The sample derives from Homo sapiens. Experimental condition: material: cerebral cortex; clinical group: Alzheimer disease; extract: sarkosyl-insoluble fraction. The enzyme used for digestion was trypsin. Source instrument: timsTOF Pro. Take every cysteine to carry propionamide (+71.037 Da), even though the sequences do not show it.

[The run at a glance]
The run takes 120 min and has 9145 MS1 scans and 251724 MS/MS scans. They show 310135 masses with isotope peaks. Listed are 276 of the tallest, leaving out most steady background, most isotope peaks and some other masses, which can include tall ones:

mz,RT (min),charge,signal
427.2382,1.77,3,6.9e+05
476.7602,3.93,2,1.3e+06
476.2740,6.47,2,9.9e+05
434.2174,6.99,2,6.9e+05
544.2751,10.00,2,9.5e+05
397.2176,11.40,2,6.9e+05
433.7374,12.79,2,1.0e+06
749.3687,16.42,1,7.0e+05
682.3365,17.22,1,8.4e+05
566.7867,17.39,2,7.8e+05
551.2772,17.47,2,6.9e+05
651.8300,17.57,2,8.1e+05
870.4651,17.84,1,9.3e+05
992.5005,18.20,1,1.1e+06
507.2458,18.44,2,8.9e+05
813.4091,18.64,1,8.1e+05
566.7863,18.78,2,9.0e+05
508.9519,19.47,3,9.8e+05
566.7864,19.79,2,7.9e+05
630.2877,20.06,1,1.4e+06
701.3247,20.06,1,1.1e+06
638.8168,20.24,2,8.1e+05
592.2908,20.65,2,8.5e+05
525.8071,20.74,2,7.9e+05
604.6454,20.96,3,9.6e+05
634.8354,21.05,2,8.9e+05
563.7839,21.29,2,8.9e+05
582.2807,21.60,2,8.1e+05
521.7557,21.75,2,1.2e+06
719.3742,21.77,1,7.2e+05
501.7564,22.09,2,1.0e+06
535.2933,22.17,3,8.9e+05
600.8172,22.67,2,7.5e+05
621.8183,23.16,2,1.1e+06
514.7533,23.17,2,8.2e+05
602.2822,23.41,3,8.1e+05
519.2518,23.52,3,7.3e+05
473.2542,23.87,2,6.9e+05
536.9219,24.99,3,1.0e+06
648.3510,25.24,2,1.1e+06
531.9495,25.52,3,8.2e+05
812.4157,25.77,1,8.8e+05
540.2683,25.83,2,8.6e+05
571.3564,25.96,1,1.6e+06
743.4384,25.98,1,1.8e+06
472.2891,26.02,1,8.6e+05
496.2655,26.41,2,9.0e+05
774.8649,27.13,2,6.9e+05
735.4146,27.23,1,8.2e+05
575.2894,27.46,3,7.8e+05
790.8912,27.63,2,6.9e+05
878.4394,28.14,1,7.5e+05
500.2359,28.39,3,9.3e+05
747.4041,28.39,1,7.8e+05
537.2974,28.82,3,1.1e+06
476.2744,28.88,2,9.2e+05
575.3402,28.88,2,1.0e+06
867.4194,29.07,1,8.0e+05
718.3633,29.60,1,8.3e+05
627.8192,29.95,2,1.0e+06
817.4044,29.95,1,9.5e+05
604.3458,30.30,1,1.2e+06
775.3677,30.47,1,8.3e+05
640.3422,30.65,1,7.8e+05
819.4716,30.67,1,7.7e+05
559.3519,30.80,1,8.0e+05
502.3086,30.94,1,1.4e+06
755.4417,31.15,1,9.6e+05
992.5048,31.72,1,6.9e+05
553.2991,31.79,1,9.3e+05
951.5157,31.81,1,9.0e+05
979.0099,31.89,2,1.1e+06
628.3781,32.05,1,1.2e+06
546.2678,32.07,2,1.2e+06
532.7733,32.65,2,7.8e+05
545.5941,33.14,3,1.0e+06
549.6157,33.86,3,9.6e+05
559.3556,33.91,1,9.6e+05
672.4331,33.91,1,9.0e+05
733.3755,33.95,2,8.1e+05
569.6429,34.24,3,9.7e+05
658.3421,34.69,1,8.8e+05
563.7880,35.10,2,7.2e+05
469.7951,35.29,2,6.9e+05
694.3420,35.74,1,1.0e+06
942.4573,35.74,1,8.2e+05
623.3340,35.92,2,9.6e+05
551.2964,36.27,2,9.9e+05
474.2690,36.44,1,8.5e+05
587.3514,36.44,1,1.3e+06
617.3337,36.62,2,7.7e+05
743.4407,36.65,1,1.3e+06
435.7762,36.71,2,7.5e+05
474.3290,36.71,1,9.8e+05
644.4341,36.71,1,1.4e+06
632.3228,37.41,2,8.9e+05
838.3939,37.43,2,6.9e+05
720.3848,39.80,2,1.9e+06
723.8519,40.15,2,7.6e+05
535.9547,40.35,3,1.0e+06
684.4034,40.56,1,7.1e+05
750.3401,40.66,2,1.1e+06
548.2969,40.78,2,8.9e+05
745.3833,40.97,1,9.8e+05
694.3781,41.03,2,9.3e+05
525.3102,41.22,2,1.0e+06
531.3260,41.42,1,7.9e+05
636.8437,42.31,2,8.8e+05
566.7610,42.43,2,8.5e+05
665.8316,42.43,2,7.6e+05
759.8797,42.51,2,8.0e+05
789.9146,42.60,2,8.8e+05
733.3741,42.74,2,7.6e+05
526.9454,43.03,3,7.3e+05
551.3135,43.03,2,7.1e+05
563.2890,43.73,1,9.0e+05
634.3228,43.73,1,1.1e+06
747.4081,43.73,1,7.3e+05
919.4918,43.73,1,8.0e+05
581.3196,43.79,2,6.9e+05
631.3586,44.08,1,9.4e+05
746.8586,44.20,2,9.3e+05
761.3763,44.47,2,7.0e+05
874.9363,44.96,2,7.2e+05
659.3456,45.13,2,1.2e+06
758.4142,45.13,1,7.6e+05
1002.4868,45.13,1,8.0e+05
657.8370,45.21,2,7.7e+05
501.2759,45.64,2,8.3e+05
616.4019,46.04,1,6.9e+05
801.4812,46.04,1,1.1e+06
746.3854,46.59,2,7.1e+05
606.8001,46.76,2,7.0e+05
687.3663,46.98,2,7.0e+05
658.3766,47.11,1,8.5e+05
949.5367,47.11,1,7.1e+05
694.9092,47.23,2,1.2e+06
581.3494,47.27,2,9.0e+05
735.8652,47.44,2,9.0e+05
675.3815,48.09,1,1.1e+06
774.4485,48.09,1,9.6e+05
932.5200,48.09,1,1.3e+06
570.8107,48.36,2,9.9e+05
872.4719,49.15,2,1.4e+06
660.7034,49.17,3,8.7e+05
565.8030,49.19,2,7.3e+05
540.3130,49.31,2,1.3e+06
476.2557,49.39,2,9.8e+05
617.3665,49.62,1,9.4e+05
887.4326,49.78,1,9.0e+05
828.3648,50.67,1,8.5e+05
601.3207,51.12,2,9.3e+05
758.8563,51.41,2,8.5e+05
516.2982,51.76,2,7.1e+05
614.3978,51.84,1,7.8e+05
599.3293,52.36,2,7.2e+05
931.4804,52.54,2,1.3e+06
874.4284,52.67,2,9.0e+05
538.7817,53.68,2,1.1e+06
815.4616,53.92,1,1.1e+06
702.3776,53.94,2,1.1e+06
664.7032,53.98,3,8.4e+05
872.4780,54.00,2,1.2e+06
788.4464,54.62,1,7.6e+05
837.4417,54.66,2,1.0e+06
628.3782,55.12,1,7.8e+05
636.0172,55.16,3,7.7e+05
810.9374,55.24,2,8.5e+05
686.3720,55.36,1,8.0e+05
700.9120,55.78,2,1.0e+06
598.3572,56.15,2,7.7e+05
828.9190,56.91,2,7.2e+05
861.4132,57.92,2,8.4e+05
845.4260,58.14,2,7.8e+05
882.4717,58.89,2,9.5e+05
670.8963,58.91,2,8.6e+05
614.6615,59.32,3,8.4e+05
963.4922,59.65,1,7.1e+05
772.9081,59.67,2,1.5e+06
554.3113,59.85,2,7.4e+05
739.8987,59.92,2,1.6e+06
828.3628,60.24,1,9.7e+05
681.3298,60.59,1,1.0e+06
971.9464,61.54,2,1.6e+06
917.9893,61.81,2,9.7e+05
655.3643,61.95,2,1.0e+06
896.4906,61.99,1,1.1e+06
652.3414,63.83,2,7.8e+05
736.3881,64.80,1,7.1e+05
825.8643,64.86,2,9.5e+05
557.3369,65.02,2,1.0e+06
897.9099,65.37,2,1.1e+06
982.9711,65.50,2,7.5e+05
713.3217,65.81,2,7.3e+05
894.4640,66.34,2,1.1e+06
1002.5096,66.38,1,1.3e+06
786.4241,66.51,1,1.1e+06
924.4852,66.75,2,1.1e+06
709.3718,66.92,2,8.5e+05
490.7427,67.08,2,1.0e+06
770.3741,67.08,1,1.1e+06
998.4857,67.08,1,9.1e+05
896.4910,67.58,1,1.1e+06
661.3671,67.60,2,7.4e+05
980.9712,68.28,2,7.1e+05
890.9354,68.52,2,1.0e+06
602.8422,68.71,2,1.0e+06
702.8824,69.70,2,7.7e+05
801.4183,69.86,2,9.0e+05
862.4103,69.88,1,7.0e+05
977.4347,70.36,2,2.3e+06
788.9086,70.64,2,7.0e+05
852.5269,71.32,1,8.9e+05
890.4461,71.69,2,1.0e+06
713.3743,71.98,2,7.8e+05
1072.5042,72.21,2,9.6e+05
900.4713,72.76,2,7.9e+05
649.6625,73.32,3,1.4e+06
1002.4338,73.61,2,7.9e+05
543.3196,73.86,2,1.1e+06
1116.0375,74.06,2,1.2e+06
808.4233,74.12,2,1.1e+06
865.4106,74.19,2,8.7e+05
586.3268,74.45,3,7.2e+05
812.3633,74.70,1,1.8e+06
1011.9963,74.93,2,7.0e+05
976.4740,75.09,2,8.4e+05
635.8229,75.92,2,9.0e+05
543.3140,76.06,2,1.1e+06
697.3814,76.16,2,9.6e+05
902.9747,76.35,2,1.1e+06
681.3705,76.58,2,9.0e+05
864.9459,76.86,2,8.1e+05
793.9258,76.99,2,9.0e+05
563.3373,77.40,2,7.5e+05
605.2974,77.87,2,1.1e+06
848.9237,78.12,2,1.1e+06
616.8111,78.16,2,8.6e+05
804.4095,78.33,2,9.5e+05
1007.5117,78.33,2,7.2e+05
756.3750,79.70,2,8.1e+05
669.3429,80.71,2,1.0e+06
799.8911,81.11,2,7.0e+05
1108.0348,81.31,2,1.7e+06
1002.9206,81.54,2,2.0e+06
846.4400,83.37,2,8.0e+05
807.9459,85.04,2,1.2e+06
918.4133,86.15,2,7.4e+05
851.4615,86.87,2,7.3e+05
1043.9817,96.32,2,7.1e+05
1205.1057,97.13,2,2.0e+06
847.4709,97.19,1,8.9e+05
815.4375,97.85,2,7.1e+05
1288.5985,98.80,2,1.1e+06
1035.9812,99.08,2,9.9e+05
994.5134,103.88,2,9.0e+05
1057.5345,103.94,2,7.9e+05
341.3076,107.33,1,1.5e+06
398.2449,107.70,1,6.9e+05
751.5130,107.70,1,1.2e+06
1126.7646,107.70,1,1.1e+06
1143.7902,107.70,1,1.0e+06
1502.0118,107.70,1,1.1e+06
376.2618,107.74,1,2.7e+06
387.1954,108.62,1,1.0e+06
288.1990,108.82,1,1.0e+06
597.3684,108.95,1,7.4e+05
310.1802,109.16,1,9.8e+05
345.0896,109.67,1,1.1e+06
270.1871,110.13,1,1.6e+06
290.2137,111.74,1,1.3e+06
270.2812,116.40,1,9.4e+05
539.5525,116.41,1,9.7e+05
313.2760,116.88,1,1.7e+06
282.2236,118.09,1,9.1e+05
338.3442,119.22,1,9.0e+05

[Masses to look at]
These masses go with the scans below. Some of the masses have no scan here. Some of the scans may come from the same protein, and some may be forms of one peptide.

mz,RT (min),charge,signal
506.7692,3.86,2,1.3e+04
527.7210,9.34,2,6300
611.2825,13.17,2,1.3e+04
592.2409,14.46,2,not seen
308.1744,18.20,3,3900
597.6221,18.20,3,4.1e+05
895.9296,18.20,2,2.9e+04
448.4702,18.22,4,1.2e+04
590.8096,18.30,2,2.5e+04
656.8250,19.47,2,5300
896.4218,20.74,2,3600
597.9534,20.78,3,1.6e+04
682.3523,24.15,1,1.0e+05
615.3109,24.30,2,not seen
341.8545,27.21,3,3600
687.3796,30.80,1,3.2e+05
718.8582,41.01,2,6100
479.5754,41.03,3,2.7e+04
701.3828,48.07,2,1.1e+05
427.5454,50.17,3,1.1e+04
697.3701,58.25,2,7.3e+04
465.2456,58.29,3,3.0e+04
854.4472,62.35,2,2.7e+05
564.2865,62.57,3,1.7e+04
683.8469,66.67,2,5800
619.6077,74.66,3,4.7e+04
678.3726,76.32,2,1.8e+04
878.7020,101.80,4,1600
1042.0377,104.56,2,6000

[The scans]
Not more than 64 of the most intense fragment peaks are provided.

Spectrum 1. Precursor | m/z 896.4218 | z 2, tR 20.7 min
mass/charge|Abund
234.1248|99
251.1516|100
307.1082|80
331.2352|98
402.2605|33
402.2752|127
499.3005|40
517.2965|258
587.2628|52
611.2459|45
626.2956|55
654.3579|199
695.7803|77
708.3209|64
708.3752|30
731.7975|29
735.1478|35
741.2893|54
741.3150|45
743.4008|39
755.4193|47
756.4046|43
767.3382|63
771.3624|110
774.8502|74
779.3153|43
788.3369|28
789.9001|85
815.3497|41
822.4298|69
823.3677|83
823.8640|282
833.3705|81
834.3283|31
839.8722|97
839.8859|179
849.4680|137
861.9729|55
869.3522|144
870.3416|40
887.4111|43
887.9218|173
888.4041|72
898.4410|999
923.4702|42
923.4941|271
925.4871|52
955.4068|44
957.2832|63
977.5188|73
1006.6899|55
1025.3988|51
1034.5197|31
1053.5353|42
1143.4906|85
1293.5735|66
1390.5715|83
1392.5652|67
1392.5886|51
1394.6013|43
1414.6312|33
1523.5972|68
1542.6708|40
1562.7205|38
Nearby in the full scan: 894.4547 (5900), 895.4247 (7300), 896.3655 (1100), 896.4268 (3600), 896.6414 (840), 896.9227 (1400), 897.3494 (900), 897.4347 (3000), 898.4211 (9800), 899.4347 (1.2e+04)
First choice: IHEGCEEPATHN[Deamidated]ALAK
How sure: 0.99
Lower-ranked matches: none
Protein: Clathrin heavy chain 1 (CLTC, Q00610)
Labelled peaks: 331.2352 is y3 | 402.2752 is y4 | 517.2965 is y5 | 654.3579 is y6 | 755.4193 is y7 | 923.4941 is y9 | 771.3624 is y14++ | 839.8722 is y15++ | 251.1516 is b2 | 869.3522 is b7 | 1390.5715 is b12 | 695.7803 is b12++ | 823.3677 is b15++ | 1034.5197 is y10-H2O | 887.4111 is prec-H2O++ | 887.9218 is prec-NH3++

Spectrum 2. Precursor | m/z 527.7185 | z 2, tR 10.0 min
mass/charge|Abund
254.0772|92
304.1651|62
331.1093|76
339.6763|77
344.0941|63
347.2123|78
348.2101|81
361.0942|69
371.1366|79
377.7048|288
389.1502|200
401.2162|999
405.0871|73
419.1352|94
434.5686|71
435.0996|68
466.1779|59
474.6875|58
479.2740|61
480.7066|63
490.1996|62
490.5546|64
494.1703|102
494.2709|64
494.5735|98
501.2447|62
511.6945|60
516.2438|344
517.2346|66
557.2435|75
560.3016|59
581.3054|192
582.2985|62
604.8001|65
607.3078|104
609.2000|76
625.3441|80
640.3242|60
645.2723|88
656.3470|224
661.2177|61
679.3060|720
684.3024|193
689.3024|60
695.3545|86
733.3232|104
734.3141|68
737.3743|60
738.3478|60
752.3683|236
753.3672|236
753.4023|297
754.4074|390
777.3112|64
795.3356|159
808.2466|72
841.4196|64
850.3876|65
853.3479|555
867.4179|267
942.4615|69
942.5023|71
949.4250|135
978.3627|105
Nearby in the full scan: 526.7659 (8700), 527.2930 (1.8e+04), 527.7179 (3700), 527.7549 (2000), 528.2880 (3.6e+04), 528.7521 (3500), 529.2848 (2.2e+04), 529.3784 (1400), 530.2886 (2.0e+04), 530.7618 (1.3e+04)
First choice: SNCYDPER
How sure: 0.99
Lower-ranked matches: none
Protein: Clathrin heavy chain 1 (CLTC, Q00610)
Labelled peaks: 304.1651 is y2 | 401.2162 is y3 | 516.2438 is y4 | 679.3060 is y5 | 853.3479 is y6

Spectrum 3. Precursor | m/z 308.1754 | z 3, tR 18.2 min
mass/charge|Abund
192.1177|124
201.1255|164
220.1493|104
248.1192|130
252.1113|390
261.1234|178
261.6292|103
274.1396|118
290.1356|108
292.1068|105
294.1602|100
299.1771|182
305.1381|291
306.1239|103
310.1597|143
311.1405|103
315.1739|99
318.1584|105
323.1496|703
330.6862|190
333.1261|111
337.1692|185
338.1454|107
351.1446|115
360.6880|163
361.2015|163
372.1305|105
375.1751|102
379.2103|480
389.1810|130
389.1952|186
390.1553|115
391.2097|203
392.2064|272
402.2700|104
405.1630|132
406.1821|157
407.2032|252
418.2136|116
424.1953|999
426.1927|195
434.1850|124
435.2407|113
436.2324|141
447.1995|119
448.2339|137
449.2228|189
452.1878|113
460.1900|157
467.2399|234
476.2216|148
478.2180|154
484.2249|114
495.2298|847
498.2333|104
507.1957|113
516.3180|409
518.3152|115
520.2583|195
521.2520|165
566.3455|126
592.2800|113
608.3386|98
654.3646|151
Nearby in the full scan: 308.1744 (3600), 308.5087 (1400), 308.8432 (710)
First choice: none found

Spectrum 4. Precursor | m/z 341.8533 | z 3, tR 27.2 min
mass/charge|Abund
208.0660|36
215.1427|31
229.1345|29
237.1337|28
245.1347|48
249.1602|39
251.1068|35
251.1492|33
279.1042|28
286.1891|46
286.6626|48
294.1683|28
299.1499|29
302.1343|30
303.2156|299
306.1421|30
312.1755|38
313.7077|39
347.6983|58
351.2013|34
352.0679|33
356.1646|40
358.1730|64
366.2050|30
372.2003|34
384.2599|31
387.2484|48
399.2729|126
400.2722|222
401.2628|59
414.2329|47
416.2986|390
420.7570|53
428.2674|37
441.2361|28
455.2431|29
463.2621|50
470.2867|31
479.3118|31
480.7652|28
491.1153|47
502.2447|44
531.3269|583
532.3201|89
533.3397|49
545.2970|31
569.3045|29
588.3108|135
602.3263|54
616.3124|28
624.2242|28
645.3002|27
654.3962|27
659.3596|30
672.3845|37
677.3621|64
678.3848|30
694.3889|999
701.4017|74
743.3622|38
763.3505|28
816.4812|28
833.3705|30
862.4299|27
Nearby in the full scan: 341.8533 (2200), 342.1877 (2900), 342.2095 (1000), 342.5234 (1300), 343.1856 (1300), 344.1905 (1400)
First choice: TDLYDIKR
How sure: 0.95
Lower-ranked matches: none
Protein: Clathrin heavy chain 1 (CLTC, Q00610) (or a close relative)
Labelled peaks: 303.2156 is y2 | 416.2986 is y3 | 531.3269 is y4 | 694.3889 is y5 | 347.6983 is y5++ | 286.1891 is y2-NH3 | 399.2729 is y3-NH3 | 677.3621 is y5-NH3

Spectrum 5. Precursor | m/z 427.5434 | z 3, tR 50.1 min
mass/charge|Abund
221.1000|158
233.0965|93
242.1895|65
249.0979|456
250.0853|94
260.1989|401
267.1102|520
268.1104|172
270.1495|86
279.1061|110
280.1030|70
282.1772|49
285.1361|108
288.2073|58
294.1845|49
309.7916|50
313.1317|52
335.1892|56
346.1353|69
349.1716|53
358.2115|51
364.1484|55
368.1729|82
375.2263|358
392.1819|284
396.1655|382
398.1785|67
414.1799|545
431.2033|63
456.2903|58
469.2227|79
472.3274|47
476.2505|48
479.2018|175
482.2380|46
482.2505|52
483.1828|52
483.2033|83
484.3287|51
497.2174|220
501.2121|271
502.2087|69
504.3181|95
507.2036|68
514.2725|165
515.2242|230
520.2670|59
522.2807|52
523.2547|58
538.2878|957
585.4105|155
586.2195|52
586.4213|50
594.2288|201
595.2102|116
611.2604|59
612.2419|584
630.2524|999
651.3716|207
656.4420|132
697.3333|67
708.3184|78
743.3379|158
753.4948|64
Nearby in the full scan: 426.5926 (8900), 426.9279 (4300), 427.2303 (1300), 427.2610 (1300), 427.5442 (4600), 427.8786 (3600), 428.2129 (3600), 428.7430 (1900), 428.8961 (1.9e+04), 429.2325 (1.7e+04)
First choice: EHFTDLYDIK
How sure: 0.99
Lower-ranked matches: none
Protein: Clathrin heavy chain 1 (CLTC, Q00610)
Labelled peaks: 260.1989 is y2 | 375.2263 is y3 | 538.2878 is y4 | 651.3716 is y5 | 267.1102 is b2 | 414.1799 is b3 | 515.2242 is b4 | 630.2524 is b5 | 743.3379 is b6 | 249.0979 is b2-H2O | 396.1655 is b3-H2O | 497.2174 is b4-H2O | 612.2419 is b5-H2O | 502.2087 is b8-H2O++ | 285.1361 is int. HF | 364.1484 is int. FTD | 392.1819 is int. DLY | 501.2121 is int. HFTD

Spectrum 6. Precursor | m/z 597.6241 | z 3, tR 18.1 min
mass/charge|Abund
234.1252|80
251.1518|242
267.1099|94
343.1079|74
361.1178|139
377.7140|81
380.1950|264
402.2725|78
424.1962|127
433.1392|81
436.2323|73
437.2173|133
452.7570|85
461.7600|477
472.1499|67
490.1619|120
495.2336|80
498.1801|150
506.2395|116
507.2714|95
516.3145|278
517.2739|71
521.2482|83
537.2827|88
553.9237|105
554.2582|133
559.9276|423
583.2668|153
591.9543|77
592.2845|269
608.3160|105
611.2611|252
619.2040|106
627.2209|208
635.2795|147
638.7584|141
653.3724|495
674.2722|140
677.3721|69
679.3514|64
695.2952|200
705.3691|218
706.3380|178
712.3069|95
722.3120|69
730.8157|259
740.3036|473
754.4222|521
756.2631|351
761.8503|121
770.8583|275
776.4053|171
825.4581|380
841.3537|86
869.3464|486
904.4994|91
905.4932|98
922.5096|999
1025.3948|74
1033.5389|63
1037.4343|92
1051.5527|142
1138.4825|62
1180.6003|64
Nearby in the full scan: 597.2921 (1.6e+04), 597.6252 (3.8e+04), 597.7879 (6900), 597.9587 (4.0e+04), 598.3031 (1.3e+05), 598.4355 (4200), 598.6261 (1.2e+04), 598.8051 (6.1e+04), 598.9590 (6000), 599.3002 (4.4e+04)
Relative to scan 1, the neutral mass is about 0.98 Da lighter. Recurring here: scan 1's b2, b7 and y4. Shifted by that mass, divided by the ion's charge: scan 1's b12++ to 695.2952, y5 to 516.3145, y6 to 653.3724, y9 to 922.5096, y14++ to 770.8583.
First choice: IHEGCEEPATHNALAK
How sure: 0.99
Lower-ranked matches: none
Protein: Clathrin heavy chain 1 (CLTC, Q00610)
Labelled peaks: 402.2725 is y4 | 516.3145 is y5 | 653.3724 is y6 | 754.4222 is y7 | 377.7140 is y7++ | 825.4581 is y8 | 922.5096 is y9 | 461.7600 is y9++ | 1051.5527 is y10 | 1180.6003 is y11 | 706.3380 is y13++ | 770.8583 is y14++ | 559.9276 is y15+++ | 251.1518 is b2 | 380.1950 is b3 | 437.2173 is b4 | 611.2611 is b5 | 740.3036 is b6 | 869.3464 is b7 | 1037.4343 is b9 | 1138.4825 is b10 | 695.2952 is b12++ | 730.8157 is b13++ | 904.4994 is y9-H2O | 905.4932 is y9-NH3 | 452.7570 is y9-H2O++ | 1033.5389 is y10-H2O | 517.2739 is y10-H2O++ | 761.8503 is y14-H2O++ | 583.2668 is a5 | 712.3069 is a6 | 841.3537 is a7 | 267.1099 is int. HE | 343.1079 is int. EGC-H2O | 361.1178 is int. EGC | 424.1962 is int. ATHN | 433.1392 is int. CEE | 436.2323 is int. HNAL | 490.1619 is int. EGCE | 498.1801 is int. HEGC | 521.2482 is int. PATHN | 592.2845 is int. PATHNA

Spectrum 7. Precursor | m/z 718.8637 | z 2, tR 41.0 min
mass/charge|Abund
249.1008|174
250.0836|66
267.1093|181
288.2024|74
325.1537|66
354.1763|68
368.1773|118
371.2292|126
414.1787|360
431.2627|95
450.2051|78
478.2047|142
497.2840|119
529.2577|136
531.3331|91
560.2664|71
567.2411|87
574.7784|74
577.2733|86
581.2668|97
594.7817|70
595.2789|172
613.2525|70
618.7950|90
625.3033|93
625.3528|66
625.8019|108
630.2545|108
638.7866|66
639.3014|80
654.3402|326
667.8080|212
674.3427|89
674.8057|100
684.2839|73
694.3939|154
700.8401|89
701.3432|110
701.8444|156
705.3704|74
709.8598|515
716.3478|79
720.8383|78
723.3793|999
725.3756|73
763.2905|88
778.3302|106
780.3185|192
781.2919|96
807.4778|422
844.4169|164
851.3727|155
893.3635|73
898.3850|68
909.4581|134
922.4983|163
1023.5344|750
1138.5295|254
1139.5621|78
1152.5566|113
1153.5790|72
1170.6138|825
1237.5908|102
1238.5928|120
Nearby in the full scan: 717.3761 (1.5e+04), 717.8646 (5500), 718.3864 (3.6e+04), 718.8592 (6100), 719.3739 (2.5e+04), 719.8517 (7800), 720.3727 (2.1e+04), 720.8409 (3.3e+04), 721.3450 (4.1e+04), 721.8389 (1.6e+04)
Relative to scan 5, the neutral mass is about 156.10 Da heavier. Recurring here: that scan's b2, b3 and b5. Moved by the same mass: scan 5's y3 to 531.3331 (y4 here), y4 to 694.3939 (y5 here), y5 to 807.4778 (y6 here).
First choice: EHFTDLYDIKR
How sure: 0.99
Lower-ranked matches: none
Protein: Clathrin heavy chain 1 (CLTC, Q00610)
Labelled peaks: 531.3331 is y4 | 694.3939 is y5 | 807.4778 is y6 | 922.4983 is y7 | 1023.5344 is y8 | 1170.6138 is y9 | 654.3402 is y10++ | 267.1093 is b2 | 414.1787 is b3 | 630.2545 is b5 | 1153.5790 is y9-NH3 | 249.1008 is b2-H2O | 709.8598 is prec-H2O++

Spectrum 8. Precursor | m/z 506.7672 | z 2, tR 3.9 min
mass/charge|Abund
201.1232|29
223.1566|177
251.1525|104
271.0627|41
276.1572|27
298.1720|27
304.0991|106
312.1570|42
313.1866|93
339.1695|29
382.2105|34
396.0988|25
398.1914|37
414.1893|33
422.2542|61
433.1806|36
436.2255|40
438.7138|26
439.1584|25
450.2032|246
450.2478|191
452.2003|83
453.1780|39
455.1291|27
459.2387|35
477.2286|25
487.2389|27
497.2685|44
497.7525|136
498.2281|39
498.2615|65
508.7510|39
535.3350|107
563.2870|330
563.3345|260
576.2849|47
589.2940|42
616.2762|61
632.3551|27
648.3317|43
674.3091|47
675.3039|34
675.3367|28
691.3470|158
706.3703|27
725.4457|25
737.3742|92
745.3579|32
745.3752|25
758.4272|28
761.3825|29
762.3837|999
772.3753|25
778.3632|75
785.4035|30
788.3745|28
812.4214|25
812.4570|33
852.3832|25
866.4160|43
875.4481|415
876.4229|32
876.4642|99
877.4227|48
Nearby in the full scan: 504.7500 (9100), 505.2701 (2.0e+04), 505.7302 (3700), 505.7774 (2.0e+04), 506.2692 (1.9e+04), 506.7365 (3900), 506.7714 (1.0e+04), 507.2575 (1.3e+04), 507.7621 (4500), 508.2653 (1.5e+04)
First choice: HIAQLCEK
How sure: 0.99
Lower-ranked matches: none
Protein: Clathrin heavy chain 1 (CLTC, Q00610) (or a close relative)
Labelled peaks: 276.1572 is y2 | 450.2032 is y3 | 563.2870 is y4 | 691.3470 is y5 | 762.3837 is y6 | 251.1525 is b2 | 450.2478 is b4 | 563.3345 is b5 | 737.3742 is b6 | 866.4160 is b7 | 433.1806 is y3-NH3 | 674.3091 is y5-NH3 | 745.3579 is y6-NH3 | 223.1566 is a2 | 422.2542 is a4 | 535.3350 is a5 | 497.7525 is prec-H2O++ | 498.2615 is prec-NH3++ | 304.0991 is int. CE | 313.1866 is int. IAQ | 487.2389 is int. AQLC

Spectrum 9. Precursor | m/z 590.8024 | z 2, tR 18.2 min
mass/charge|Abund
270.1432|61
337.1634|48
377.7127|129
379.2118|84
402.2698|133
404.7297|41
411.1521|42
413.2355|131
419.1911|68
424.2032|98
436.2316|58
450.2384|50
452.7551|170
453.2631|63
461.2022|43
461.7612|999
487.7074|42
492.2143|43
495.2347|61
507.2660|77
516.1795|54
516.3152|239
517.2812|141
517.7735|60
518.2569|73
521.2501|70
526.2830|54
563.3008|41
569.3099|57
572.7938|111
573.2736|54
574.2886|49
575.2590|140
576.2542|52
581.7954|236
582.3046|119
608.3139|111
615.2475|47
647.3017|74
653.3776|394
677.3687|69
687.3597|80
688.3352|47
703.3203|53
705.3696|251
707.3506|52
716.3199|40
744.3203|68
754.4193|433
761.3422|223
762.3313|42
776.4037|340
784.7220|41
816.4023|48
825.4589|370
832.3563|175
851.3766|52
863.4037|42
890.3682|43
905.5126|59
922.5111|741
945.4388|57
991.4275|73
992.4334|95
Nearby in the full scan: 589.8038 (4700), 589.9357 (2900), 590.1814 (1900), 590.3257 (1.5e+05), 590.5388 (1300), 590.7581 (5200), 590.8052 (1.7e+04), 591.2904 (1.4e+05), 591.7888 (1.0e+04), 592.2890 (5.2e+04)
Against scan 6, the neutral mass is about 610.26 Da lighter. Recurring here: scan 6's y4, y5, y6, y7, y7++, y8, y9 and y9++.
First choice: EEPATHNALAK
How sure: 0.99
Lower-ranked matches: none
Protein: Clathrin heavy chain 1 (CLTC, Q00610) (or a close relative)
Labelled peaks: 402.2698 is y4 | 516.3152 is y5 | 653.3776 is y6 | 754.4193 is y7 | 377.7127 is y7++ | 825.4589 is y8 | 413.2355 is y8++ | 922.5111 is y9 | 461.7612 is y9++ | 526.2830 is y10++ | 452.7551 is y9-H2O++ | 517.2812 is y10-H2O++ | 517.7735 is y10-NH3++ | 832.3563 is b8-H2O | 945.4388 is b9-H2O | 581.7954 is prec-H2O++ | 270.1432 is int. PAT | 436.2316 is int. HNAL | 521.2501 is int. PATHN

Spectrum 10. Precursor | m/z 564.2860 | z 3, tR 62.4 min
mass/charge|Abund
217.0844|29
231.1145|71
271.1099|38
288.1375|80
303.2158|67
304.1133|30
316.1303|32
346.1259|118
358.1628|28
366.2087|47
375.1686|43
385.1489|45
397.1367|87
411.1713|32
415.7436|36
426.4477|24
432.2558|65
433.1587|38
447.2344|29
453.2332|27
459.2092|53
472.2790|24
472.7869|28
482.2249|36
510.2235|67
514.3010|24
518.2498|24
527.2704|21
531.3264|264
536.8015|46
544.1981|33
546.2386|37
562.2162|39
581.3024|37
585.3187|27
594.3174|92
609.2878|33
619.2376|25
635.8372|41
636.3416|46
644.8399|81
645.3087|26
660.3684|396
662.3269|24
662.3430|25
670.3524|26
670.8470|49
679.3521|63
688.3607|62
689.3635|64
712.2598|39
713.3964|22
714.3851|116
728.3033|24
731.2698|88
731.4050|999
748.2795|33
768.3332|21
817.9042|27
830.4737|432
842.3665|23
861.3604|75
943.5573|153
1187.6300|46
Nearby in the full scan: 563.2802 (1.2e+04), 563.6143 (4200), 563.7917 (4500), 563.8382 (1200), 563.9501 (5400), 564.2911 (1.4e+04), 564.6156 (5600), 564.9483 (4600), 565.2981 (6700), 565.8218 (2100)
First choice: GQ[Ammonia-loss]FSTDELVAEVEKR
How sure: 0.70
Lower-ranked matches: none
Protein: Clathrin heavy chain 1 (CLTC, Q00610) (or a close relative), if the peptide is right
Labelled peaks: 303.2158 is y2 | 432.2558 is y3 | 531.3264 is y4 | 660.3684 is y5 | 731.4050 is y6 | 366.2087 is y6++ | 830.4737 is y7 | 415.7436 is y7++ | 943.5573 is y8 | 472.2790 is y8++ | 536.8015 is y9++ | 1187.6300 is y10 | 594.3174 is y10++ | 644.8399 is y11++ | 688.3607 is y12++ | 316.1303 is b3 | 619.2376 is b6 | 748.2795 is b7 | 861.3604 is b8 | 514.3010 is y4-NH3 | 713.3964 is y6-H2O | 714.3851 is y6-NH3 | 585.3187 is y10-H2O++ | 635.8372 is y11-H2O++ | 679.3521 is y12-H2O++ | 385.1489 is b4-H2O | 288.1375 is a3 | 217.0844 is int. TD | 304.1133 is int. STD | 346.1259 is int. TDE | 358.1628 is int. DEL | 433.1587 is int. STDE | 459.2092 is int. TDEL | 636.3416 is y11-H2O++ iso1

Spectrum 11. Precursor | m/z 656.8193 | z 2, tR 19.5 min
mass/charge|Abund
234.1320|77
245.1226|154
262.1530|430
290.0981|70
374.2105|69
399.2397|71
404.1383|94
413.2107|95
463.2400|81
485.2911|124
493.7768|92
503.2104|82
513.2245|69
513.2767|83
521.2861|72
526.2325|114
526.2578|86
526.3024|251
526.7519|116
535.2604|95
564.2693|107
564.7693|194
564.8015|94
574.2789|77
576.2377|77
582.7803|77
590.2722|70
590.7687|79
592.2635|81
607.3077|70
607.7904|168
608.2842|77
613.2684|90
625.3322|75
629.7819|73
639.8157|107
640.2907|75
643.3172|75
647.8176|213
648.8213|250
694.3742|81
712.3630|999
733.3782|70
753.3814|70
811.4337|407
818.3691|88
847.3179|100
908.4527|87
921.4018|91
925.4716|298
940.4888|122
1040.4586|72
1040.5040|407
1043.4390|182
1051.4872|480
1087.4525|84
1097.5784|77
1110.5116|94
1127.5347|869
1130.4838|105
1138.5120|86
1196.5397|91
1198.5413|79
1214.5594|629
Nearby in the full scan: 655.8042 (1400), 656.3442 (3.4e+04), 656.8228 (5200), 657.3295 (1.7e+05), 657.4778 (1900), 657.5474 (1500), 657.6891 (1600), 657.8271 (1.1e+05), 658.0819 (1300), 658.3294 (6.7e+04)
First choice: LRENPYYDSR
How sure: 0.98
Lower-ranked matches: none
Protein: Clathrin heavy chain 1 (CLTC, Q00610)
Labelled peaks: 262.1530 is y2 | 1043.4390 is y8 | 399.2397 is b3 | 513.2767 is b4 | 1051.4872 is b8 | 1138.5120 is b9 | 245.1226 is y2-NH3 | 513.2245 is y8-H2O++ | 647.8176 is prec-H2O++

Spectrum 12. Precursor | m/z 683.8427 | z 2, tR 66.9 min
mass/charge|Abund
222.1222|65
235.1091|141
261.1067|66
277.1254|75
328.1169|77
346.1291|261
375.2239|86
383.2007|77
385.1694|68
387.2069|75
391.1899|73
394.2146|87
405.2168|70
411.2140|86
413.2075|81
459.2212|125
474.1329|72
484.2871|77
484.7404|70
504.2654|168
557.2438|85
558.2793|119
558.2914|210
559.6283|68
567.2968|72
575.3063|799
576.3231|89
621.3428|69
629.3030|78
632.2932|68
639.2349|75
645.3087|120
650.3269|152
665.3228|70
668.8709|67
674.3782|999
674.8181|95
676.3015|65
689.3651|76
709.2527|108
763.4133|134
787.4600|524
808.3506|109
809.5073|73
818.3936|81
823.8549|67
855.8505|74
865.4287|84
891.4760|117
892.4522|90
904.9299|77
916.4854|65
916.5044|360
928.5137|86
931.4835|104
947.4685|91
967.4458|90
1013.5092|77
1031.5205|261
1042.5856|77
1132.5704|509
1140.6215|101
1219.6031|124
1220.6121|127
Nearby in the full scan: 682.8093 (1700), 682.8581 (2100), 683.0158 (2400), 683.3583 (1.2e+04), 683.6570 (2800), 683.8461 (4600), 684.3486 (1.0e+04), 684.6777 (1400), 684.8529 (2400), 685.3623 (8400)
First choice: FSTDELVAEVEK
How sure: 0.99
Lower-ranked matches: none
Protein: Clathrin heavy chain 1 (CLTC, Q00610) (or a close relative)
Labelled peaks: 375.2239 is y3 | 504.2654 is y4 | 575.3063 is y5 | 674.3782 is y6 | 787.4600 is y7 | 916.5044 is y8 | 1031.5205 is y9 | 1132.5704 is y10 | 1219.6031 is y11 | 235.1091 is b2 | 558.2793 is y5-NH3 | 1013.5092 is y9-H2O | 1220.6121 is y11 iso1

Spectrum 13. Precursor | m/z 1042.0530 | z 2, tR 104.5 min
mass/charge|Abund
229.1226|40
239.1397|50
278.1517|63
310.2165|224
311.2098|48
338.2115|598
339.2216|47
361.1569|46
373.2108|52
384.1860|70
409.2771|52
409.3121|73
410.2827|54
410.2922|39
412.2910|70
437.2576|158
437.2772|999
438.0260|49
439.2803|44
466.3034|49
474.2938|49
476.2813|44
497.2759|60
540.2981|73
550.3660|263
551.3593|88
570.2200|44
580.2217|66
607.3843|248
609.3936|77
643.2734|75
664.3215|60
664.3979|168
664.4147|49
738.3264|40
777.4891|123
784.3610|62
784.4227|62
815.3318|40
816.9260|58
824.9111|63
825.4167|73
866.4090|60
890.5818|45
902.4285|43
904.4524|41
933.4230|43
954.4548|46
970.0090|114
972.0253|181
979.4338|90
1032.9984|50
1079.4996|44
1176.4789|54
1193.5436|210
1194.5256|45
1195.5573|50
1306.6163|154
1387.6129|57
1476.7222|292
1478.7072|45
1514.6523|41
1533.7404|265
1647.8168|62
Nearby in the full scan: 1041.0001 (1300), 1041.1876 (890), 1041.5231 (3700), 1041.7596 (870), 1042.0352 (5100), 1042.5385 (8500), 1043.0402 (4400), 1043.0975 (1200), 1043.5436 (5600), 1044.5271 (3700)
First choice: [Formyl]-LPVVIGGLLDVDCSEDVIK
How sure: 0.90
Lower-ranked matches: none
Protein: Clathrin heavy chain 1 (CLTC, Q00610)
Labelled peaks: 474.2938 is y4 | 979.4338 is y8 | 1193.5436 is y10 | 1306.6163 is y11 | 1476.7222 is y13 | 1533.7404 is y14 | 239.1397 is b2 | 338.2115 is b3 | 437.2772 is b4 | 550.3660 is b5 | 607.3843 is b6 | 664.3979 is b7 | 777.4891 is b8 | 890.5818 is b9 | 310.2165 is a3 | 466.3034 is int. PVVIG

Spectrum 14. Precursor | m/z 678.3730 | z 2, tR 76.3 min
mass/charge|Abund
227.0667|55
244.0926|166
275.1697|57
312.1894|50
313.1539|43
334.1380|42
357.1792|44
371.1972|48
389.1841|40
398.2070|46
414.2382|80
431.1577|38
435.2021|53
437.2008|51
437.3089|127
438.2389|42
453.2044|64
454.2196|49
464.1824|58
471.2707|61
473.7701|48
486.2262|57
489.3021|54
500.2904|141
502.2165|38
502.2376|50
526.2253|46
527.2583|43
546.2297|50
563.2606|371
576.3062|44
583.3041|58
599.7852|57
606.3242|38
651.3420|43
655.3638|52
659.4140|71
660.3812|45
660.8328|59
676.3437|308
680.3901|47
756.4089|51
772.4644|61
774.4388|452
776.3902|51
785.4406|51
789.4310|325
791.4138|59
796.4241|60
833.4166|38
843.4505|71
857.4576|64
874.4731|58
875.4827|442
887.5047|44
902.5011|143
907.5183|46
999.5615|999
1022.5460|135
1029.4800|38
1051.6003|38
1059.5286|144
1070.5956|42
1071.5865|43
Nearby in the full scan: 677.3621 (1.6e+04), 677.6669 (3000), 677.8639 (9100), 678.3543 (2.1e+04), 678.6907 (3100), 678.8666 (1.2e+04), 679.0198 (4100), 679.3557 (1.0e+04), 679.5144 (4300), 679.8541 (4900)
First choice: DQLPLIIVCDR
How sure: 0.99
Lower-ranked matches: none
Protein: Clathrin heavy chain 1 (CLTC, Q00610) (or a close relative)
Labelled peaks: 563.2606 is y4 | 676.3437 is y5 | 789.4310 is y6 | 902.5011 is y7 | 999.5615 is y8 | 500.2904 is y8++ | 244.0926 is b2 | 357.1792 is b3 | 680.3901 is b6 | 546.2297 is y4-NH3 | 227.0667 is b2-NH3 | 437.2008 is b4-NH3 | 437.3089 is int. LPLI

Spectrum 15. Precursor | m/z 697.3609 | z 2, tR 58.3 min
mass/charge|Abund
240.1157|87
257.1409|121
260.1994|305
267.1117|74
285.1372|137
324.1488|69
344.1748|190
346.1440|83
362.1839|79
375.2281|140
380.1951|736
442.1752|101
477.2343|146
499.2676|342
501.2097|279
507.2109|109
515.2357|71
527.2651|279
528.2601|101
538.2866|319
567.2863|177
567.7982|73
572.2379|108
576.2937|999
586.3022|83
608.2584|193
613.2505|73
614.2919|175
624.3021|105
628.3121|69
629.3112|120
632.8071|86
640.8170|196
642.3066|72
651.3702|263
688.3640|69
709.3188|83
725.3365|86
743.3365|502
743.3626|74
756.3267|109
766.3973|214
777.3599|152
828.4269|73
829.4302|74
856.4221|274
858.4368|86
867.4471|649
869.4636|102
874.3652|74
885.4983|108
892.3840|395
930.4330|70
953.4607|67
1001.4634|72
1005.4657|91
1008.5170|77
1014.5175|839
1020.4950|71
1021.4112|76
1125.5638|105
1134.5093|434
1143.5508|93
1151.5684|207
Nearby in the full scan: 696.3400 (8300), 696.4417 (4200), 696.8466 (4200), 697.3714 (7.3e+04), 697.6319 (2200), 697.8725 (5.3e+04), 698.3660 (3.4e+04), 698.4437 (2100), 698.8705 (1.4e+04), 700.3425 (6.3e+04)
Relative to scan 5, this peptide measures about 113.10 Da heavier. Shared peaks include scan 5's y2, y3, y4 and y5. Shifted by that mass: scan 5's b4 to 628.3121 (b5 here), b5 to 743.3365 (b6 here), b6 to 856.4221 (b7 here).
First choice: LEHFTDLYDIK
How sure: 0.99
Lower-ranked matches: none
Protein: Clathrin heavy chain 1 (CLTC, Q00610)
Labelled peaks: 260.1994 is y2 | 375.2281 is y3 | 538.2866 is y4 | 651.3702 is y5 | 766.3973 is y6 | 867.4471 is y7 | 1014.5175 is y8 | 1151.5684 is y9 | 576.2937 is y9++ | 640.8170 is y10++ | 380.1951 is b3 | 527.2651 is b4 | 628.3121 is b5 | 743.3365 is b6 | 856.4221 is b7 | 1134.5093 is b9 | 624.3021 is b10++ | 567.2863 is y9-H2O++ | 362.1839 is b3-H2O | 725.3365 is b6-H2O | 1001.4634 is b8-H2O | 499.2676 is a4 | 828.4269 is a7 | 257.1409 is int. HF-CO | 267.1117 is int. EH | 285.1372 is int. HF | 477.2343 is int. FTDL | 501.2097 is int. HFTD | 507.2109 is int. DLYD | 829.4302 is a7 iso1

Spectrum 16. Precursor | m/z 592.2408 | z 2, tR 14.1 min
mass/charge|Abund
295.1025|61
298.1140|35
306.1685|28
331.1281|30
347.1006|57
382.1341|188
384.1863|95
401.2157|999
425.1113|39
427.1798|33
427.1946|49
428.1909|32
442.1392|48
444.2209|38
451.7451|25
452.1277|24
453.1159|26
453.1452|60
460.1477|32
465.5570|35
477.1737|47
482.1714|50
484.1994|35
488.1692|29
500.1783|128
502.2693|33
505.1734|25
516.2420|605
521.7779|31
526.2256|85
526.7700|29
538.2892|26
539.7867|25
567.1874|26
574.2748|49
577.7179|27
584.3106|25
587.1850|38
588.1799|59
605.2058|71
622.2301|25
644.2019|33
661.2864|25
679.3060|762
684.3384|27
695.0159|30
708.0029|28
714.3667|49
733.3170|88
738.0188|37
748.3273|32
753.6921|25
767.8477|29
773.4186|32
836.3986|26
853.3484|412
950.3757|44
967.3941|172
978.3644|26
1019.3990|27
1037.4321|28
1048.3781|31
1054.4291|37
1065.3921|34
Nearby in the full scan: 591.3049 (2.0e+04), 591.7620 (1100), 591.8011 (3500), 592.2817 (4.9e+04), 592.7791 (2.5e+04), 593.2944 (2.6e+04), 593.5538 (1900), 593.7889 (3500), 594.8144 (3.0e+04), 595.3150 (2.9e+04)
Compared with scan 2, the neutral mass is about 129.04 Da heavier. Recurring here: that scan's y3, y4, y5 and y6.
First choice: ESNCYDPER
How sure: 0.99
Lower-ranked matches: none
Protein: Clathrin heavy chain 1 (CLTC, Q00610)
Labelled peaks: 401.2157 is y3 | 516.2420 is y4 | 679.3060 is y5 | 853.3484 is y6 | 427.1798 is y6++ | 967.3941 is y7 | 484.1994 is y7++ | 1054.4291 is y8 | 331.1281 is b3 | 505.1734 is b4 | 384.1863 is y3-NH3 | 950.3757 is y7-NH3 | 477.1737 is a4 | 453.1452 is int. CYD | 567.1874 is int. NCYD

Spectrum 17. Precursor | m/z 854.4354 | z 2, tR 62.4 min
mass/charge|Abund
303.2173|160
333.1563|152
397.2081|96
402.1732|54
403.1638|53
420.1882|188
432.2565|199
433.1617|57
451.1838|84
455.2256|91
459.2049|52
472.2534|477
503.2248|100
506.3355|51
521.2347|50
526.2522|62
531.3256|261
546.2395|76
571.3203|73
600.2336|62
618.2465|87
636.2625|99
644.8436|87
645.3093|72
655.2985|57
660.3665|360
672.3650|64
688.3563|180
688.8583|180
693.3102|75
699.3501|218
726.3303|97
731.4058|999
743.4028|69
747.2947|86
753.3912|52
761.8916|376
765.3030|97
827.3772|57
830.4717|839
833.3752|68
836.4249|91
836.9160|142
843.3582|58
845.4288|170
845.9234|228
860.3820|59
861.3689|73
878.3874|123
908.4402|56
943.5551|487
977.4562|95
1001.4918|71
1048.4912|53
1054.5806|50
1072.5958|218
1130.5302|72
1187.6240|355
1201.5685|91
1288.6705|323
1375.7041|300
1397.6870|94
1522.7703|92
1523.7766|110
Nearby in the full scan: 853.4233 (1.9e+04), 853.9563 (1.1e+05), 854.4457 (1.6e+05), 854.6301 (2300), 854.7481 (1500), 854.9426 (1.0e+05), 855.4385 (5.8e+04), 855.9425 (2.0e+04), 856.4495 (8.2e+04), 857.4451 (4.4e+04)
First choice: GQFSTDELVAEVEKR
How sure: 0.99
Lower-ranked matches: none
Protein: Clathrin heavy chain 1 (CLTC, Q00610) (or a close relative)
Labelled peaks: 303.2173 is y2 | 432.2565 is y3 | 531.3256 is y4 | 660.3665 is y5 | 731.4058 is y6 | 830.4717 is y7 | 943.5551 is y8 | 1072.5958 is y9 | 1187.6240 is y10 | 1288.6705 is y11 | 644.8436 is y11++ | 1375.7041 is y12 | 688.3563 is y12++ | 1522.7703 is y13 | 761.8916 is y13++ | 333.1563 is b3 | 420.1882 is b4 | 521.2347 is b5 | 636.2625 is b6 | 765.3030 is b7 | 878.3874 is b8 | 977.4562 is b9 | 1048.4912 is b10 | 1054.5806 is y9-H2O | 402.1732 is b4-H2O | 403.1638 is b4-NH3 | 503.2248 is b5-H2O | 618.2465 is b6-H2O | 747.2947 is b7-H2O | 860.3820 is b8-H2O | 861.3689 is b8-NH3 | 845.4288 is prec-H2O++ | 845.9234 is prec-NH3++ | 451.1838 is int. FSTD | 459.2049 is int. TDEL | 688.8583 is y12++ iso1 | 1523.7766 is y13 iso1

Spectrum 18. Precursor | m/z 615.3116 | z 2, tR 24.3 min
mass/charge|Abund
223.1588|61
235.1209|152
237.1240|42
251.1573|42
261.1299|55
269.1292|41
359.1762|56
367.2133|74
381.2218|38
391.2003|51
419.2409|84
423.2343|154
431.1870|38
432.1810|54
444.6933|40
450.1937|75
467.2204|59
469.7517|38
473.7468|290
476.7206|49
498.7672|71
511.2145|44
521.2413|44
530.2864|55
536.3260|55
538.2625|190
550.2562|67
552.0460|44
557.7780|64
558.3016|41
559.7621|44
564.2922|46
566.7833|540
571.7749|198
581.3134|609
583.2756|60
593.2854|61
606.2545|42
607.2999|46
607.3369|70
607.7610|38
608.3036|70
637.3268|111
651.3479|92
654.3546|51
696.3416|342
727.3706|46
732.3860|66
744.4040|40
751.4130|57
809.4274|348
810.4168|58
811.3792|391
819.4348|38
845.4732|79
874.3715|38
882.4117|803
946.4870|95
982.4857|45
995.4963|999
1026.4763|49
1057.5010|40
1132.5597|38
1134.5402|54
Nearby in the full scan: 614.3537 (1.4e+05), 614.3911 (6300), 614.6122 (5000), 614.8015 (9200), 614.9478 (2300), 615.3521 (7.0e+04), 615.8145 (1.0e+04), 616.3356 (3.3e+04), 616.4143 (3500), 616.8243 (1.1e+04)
First choice: PHLACVAYER
How sure: 0.99
Lower-ranked matches: none
Protein: Clathrin heavy chain 1 (CLTC, Q00610) (or a close relative)
Labelled peaks: 467.2204 is y3 | 538.2625 is y4 | 637.3268 is y5 | 811.3792 is y6 | 882.4117 is y7 | 995.4963 is y8 | 1132.5597 is y9 | 566.7833 is y9++ | 235.1209 is b2 | 419.2409 is b4 | 593.2854 is b5 | 450.1937 is y3-NH3 | 521.2413 is y4-NH3 | 557.7780 is y9-H2O++ | 359.1762 is int. LAC

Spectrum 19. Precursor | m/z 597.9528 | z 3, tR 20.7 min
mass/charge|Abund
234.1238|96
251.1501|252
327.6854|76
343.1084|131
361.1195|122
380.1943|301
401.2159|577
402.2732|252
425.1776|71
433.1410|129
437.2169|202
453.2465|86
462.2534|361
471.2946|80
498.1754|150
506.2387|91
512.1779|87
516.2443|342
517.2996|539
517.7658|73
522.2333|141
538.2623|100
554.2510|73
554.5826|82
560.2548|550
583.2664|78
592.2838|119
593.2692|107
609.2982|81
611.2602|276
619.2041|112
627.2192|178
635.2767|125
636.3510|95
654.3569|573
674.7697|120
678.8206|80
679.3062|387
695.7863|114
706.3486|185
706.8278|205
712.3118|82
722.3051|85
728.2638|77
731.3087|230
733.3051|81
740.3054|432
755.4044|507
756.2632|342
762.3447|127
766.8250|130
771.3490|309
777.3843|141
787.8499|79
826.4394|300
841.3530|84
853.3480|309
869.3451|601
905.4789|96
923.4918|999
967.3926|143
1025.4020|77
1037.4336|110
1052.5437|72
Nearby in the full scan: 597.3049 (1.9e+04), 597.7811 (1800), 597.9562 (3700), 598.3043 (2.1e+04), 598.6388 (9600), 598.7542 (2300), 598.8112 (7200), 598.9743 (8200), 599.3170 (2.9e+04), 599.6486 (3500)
The same neutral mass as scan 1, in a different charge state and at about the same time. Shared peaks include scan 1's b7, b12++, y4, y5, y6, y7, y9 and y14++.
First choice: IHEGCEEPATHN[Deamidated]ALAK
How sure: 0.99
Lower-ranked matches: none
Protein: Clathrin heavy chain 1 (CLTC, Q00610)
Labelled peaks: 402.2732 is y4 | 517.2996 is y5 | 654.3569 is y6 | 327.6854 is y6++ | 755.4044 is y7 | 826.4394 is y8 | 923.4918 is y9 | 462.2534 is y9++ | 1052.5437 is y10 | 706.8278 is y13++ | 771.3490 is y14++ | 560.2548 is y15+++ | 251.1501 is b2 | 380.1943 is b3 | 437.2169 is b4 | 611.2602 is b5 | 740.3054 is b6 | 869.3451 is b7 | 1037.4336 is b9 | 695.7863 is b12++ | 731.3087 is b13++ | 787.8499 is b14++ | 905.4789 is y9-H2O | 453.2465 is y9-H2O++ | 517.7658 is y10-H2O++ | 762.3447 is y14-H2O++ | 583.2664 is a5 | 712.3118 is a6 | 841.3530 is a7 | 343.1084 is int. EGC-H2O | 361.1195 is int. EGC | 425.1776 is int. ATHN[Deamidated] | 433.1410 is int. CEE | 498.1754 is int. HEGC | 522.2333 is int. PATHN[Deamidated] | 593.2692 is int. PATHN[Deamidated]A

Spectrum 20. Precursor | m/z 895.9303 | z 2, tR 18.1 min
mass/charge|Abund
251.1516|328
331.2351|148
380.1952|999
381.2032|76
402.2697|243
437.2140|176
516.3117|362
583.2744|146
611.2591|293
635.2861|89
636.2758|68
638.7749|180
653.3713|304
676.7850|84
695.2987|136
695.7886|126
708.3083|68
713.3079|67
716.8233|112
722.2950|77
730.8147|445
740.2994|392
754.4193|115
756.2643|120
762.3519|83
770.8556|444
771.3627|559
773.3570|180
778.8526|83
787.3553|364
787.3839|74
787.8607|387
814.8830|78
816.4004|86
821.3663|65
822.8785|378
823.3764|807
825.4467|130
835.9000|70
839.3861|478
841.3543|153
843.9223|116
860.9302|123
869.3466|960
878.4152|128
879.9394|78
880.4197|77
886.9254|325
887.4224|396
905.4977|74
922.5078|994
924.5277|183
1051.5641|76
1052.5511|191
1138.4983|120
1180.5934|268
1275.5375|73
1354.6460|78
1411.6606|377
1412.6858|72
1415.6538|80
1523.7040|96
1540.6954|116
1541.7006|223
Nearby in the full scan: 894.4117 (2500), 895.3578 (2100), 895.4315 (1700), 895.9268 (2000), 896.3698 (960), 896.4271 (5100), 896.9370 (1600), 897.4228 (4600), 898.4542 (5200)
The same neutral mass as scan 6, at another charge and at about the same time. The peaks in common include that scan's y5, y6, y7, y8, y9, y10, y11 and y14++.
First choice: IHEGCEEPATHNALAK
How sure: 0.99
Lower-ranked matches: none
Protein: Clathrin heavy chain 1 (CLTC, Q00610)
Labelled peaks: 331.2351 is y3 | 402.2697 is y4 | 516.3117 is y5 | 653.3713 is y6 | 754.4193 is y7 | 825.4467 is y8 | 922.5078 is y9 | 1051.5641 is y10 | 1180.5934 is y11 | 1354.6460 is y12 | 1411.6606 is y13 | 1540.6954 is y14 | 770.8556 is y14++ | 839.3861 is y15++ | 251.1516 is b2 | 380.1952 is b3 | 437.2140 is b4 | 611.2591 is b5 | 740.2994 is b6 | 869.3466 is b7 | 1138.4983 is b10 | 1275.5375 is b11 | 695.2987 is b12++ | 730.8147 is b13++ | 787.3553 is b14++ | 822.8785 is b15++ | 762.3519 is y14-NH3++ | 722.2950 is b6-H2O | 778.8526 is b14-NH3++ | 841.3543 is a7 | 886.9254 is prec-H2O++ | 887.4224 is prec-NH3++ | 771.3627 is y14++ iso1 | 787.8607 is b14++ iso1

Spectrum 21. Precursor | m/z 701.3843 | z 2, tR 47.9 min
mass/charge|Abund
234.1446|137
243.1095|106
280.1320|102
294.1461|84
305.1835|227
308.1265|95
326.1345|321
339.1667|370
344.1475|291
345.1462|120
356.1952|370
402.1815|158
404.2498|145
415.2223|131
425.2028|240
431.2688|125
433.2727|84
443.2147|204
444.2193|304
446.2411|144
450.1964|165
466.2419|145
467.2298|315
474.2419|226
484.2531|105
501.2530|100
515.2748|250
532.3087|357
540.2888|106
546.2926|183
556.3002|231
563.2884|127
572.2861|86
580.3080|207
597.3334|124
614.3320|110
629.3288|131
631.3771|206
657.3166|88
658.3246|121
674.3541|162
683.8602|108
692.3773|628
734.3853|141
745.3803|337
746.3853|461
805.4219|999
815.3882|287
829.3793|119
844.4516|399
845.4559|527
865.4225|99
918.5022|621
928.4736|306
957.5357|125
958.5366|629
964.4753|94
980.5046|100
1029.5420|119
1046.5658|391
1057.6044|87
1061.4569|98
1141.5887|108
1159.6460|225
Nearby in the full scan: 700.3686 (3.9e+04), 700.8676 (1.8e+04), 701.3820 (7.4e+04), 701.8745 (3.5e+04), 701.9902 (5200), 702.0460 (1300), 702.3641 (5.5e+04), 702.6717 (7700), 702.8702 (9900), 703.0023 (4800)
First choice: QNLQLCVQVASK
How sure: 0.50
Lower-ranked matches: QNLQICVQVASK, 0.50
Protein: Clathrin heavy chain 1 (CLTC, Q00610) (or a close relative)
Labelled peaks, assuming the first: 234.1446 is y2 | 305.1835 is y3 | 404.2498 is y4 | 532.3087 is y5 | 631.3771 is y6 | 805.4219 is y7 | 918.5022 is y8 | 1046.5658 is y9 | 1159.6460 is y10 | 243.1095 is b2 | 356.1952 is b3 | 484.2531 is b4 | 597.3334 is b5 | 515.2748 is y5-NH3 | 1029.5420 is y9-NH3 | 339.1667 is b3-NH3 | 466.2419 is b4-H2O | 467.2298 is b4-NH3 | 580.3080 is b5-NH3 | 980.5046 is b8-H2O | 692.3773 is prec-H2O++ | 402.1815 is int. CVQ

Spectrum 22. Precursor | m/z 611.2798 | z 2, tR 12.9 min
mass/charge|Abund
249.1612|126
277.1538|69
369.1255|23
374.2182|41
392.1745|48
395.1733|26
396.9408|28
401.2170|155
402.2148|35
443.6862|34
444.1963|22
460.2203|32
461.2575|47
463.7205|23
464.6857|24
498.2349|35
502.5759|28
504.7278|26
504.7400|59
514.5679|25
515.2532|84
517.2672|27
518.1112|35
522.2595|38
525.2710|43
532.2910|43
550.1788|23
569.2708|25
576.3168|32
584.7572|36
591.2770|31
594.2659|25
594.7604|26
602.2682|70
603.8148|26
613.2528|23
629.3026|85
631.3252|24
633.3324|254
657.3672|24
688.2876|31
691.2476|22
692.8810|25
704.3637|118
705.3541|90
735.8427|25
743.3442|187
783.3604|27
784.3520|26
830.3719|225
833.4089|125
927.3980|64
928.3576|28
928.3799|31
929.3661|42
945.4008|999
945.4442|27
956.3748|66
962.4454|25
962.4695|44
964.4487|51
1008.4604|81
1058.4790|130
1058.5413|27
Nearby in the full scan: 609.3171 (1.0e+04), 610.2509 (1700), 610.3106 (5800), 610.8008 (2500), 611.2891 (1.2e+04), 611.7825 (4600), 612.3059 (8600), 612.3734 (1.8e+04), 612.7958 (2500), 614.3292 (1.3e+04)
First choice: YIDSNNNPER
How sure: 0.99
Lower-ranked matches: none
Protein: Clathrin heavy chain 1 (CLTC, Q00610)
Labelled peaks: 401.2170 is y3 | 515.2532 is y4 | 629.3026 is y5 | 743.3442 is y6 | 830.3719 is y7 | 945.4008 is y8 | 1058.4790 is y9 | 277.1538 is b2 | 392.1745 is b3 | 498.2349 is y4-NH3 | 927.3980 is y8-H2O | 928.3799 is y8-NH3 | 464.6857 is y8-NH3++ | 249.1612 is a2 | 602.2682 is prec-H2O++

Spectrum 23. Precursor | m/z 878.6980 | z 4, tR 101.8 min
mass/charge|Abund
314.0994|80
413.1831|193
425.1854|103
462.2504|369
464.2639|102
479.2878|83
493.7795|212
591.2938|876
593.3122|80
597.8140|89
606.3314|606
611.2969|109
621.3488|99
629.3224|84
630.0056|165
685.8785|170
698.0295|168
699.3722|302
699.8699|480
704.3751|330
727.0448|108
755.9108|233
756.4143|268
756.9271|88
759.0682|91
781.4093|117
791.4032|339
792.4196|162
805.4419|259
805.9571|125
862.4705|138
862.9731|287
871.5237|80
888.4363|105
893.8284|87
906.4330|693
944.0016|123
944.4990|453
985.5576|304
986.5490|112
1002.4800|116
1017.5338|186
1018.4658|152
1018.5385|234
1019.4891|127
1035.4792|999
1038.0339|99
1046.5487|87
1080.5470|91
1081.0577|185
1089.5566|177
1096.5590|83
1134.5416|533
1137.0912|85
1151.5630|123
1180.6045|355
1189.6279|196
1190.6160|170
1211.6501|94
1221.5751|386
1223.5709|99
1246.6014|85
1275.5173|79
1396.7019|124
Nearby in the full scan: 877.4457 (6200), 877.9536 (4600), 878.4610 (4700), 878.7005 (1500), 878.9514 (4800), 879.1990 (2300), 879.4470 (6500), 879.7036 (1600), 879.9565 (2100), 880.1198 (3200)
First choice: AVVHTHLLNPEWLVNYFGSLSVEDSLECLR
How sure: 0.99
Lower-ranked matches: none
Protein: Clathrin heavy chain 1 (CLTC, Q00610)
Labelled peaks: 462.2504 is y3 | 591.2938 is y4 | 704.3751 is y5 | 791.4032 is y6 | 906.4330 is y7 | 1035.4792 is y8 | 1134.5416 is y9 | 1221.5751 is y10 | 611.2969 is y10++ | 871.5237 is b8 | 985.5576 is b9 | 1211.6501 is b11 | 606.3314 is b11++ | 699.3722 is b12++ | 755.9108 is b13++ | 805.4419 is b14++ | 862.4705 is b15++ | 944.0016 is b16++ | 1017.5338 is b17++ | 1089.5566 is b19++ | 1189.6279 is b21++ | 888.4363 is y7-H2O | 1018.4658 is y8-NH3 | 597.8140 is b11-NH3++ | 1080.5470 is b19-H2O++ | 1081.0577 is b19-NH3++ | 1137.0912 is b20-H2O++ | 1180.6045 is b21-H2O++ | 413.1831 is int. PEW | 425.1854 is int. NYF | 699.8699 is b12++ iso1 | 756.4143 is b13++ iso1

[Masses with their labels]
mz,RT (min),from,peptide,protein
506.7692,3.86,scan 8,HIAQLCEK,CLTC (or a close relative)
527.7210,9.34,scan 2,SNCYDPER,CLTC
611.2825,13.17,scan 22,YIDSNNNPER,CLTC
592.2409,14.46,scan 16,ESNCYDPER,CLTC
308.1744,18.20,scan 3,not assigned,-
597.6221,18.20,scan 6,IHEGCEEPATHNALAK,CLTC
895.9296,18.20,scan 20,IHEGCEEPATHNALAK,CLTC
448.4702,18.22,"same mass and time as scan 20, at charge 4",IHEGCEEPATHNALAK,CLTC
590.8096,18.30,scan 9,EEPATHNALAK,CLTC (or a close relative)
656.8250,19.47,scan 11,LRENPYYDSR,CLTC
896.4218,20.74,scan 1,IHEGCEEPATHN[Deamidated]ALAK,CLTC
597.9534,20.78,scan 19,IHEGCEEPATHN[Deamidated]ALAK,CLTC
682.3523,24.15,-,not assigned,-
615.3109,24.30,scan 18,PHLACVAYER,CLTC (or a close relative)
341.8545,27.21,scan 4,TDLYDIKR,CLTC (or a close relative)
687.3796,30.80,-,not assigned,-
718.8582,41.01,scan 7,EHFTDLYDIKR,CLTC
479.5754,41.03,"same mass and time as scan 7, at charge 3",EHFTDLYDIKR,CLTC
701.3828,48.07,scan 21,QNLQLCVQVASK (I or L uncertain),CLTC (or a close relative)
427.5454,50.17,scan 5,EHFTDLYDIK,CLTC
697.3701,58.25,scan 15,LEHFTDLYDIK,CLTC
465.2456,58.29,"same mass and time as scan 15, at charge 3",LEHFTDLYDIK,CLTC
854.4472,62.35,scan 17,GQFSTDELVAEVEKR,CLTC (or a close relative)
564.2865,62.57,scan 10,GQ[Ammonia-loss]FSTDELVAEVEKR (uncertain),"CLTC (or a close relative), if the peptide is right"
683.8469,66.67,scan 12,FSTDELVAEVEK,CLTC (or a close relative)
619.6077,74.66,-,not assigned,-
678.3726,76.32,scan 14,DQLPLIIVCDR,CLTC (or a close relative)
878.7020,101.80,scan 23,AVVHTHLLNPEWLVNYFGSLSVEDSLECLR,CLTC
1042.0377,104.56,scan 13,[Formyl]-LPVVIGGLLDVDCSEDVIK,CLTC

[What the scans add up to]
- Scans 1, 2, 4, 5, 6, 7, 8, 9, 11, 12, 13, 14, 15, 16, 17, 18, 19, 20, 21, 22 and 23: 18 peptides of Clathrin heavy chain 1 (CLTC, Q00610). These scans cover residues 612-619, 627-668, 677-688, 750-758, 770-780, 812-830, 838-852, 866-881, 883-892, 894-903 and 914-923 of its 1675 residues. 8 of the peptides could also come from a close relative. Scan 10 may belong here too.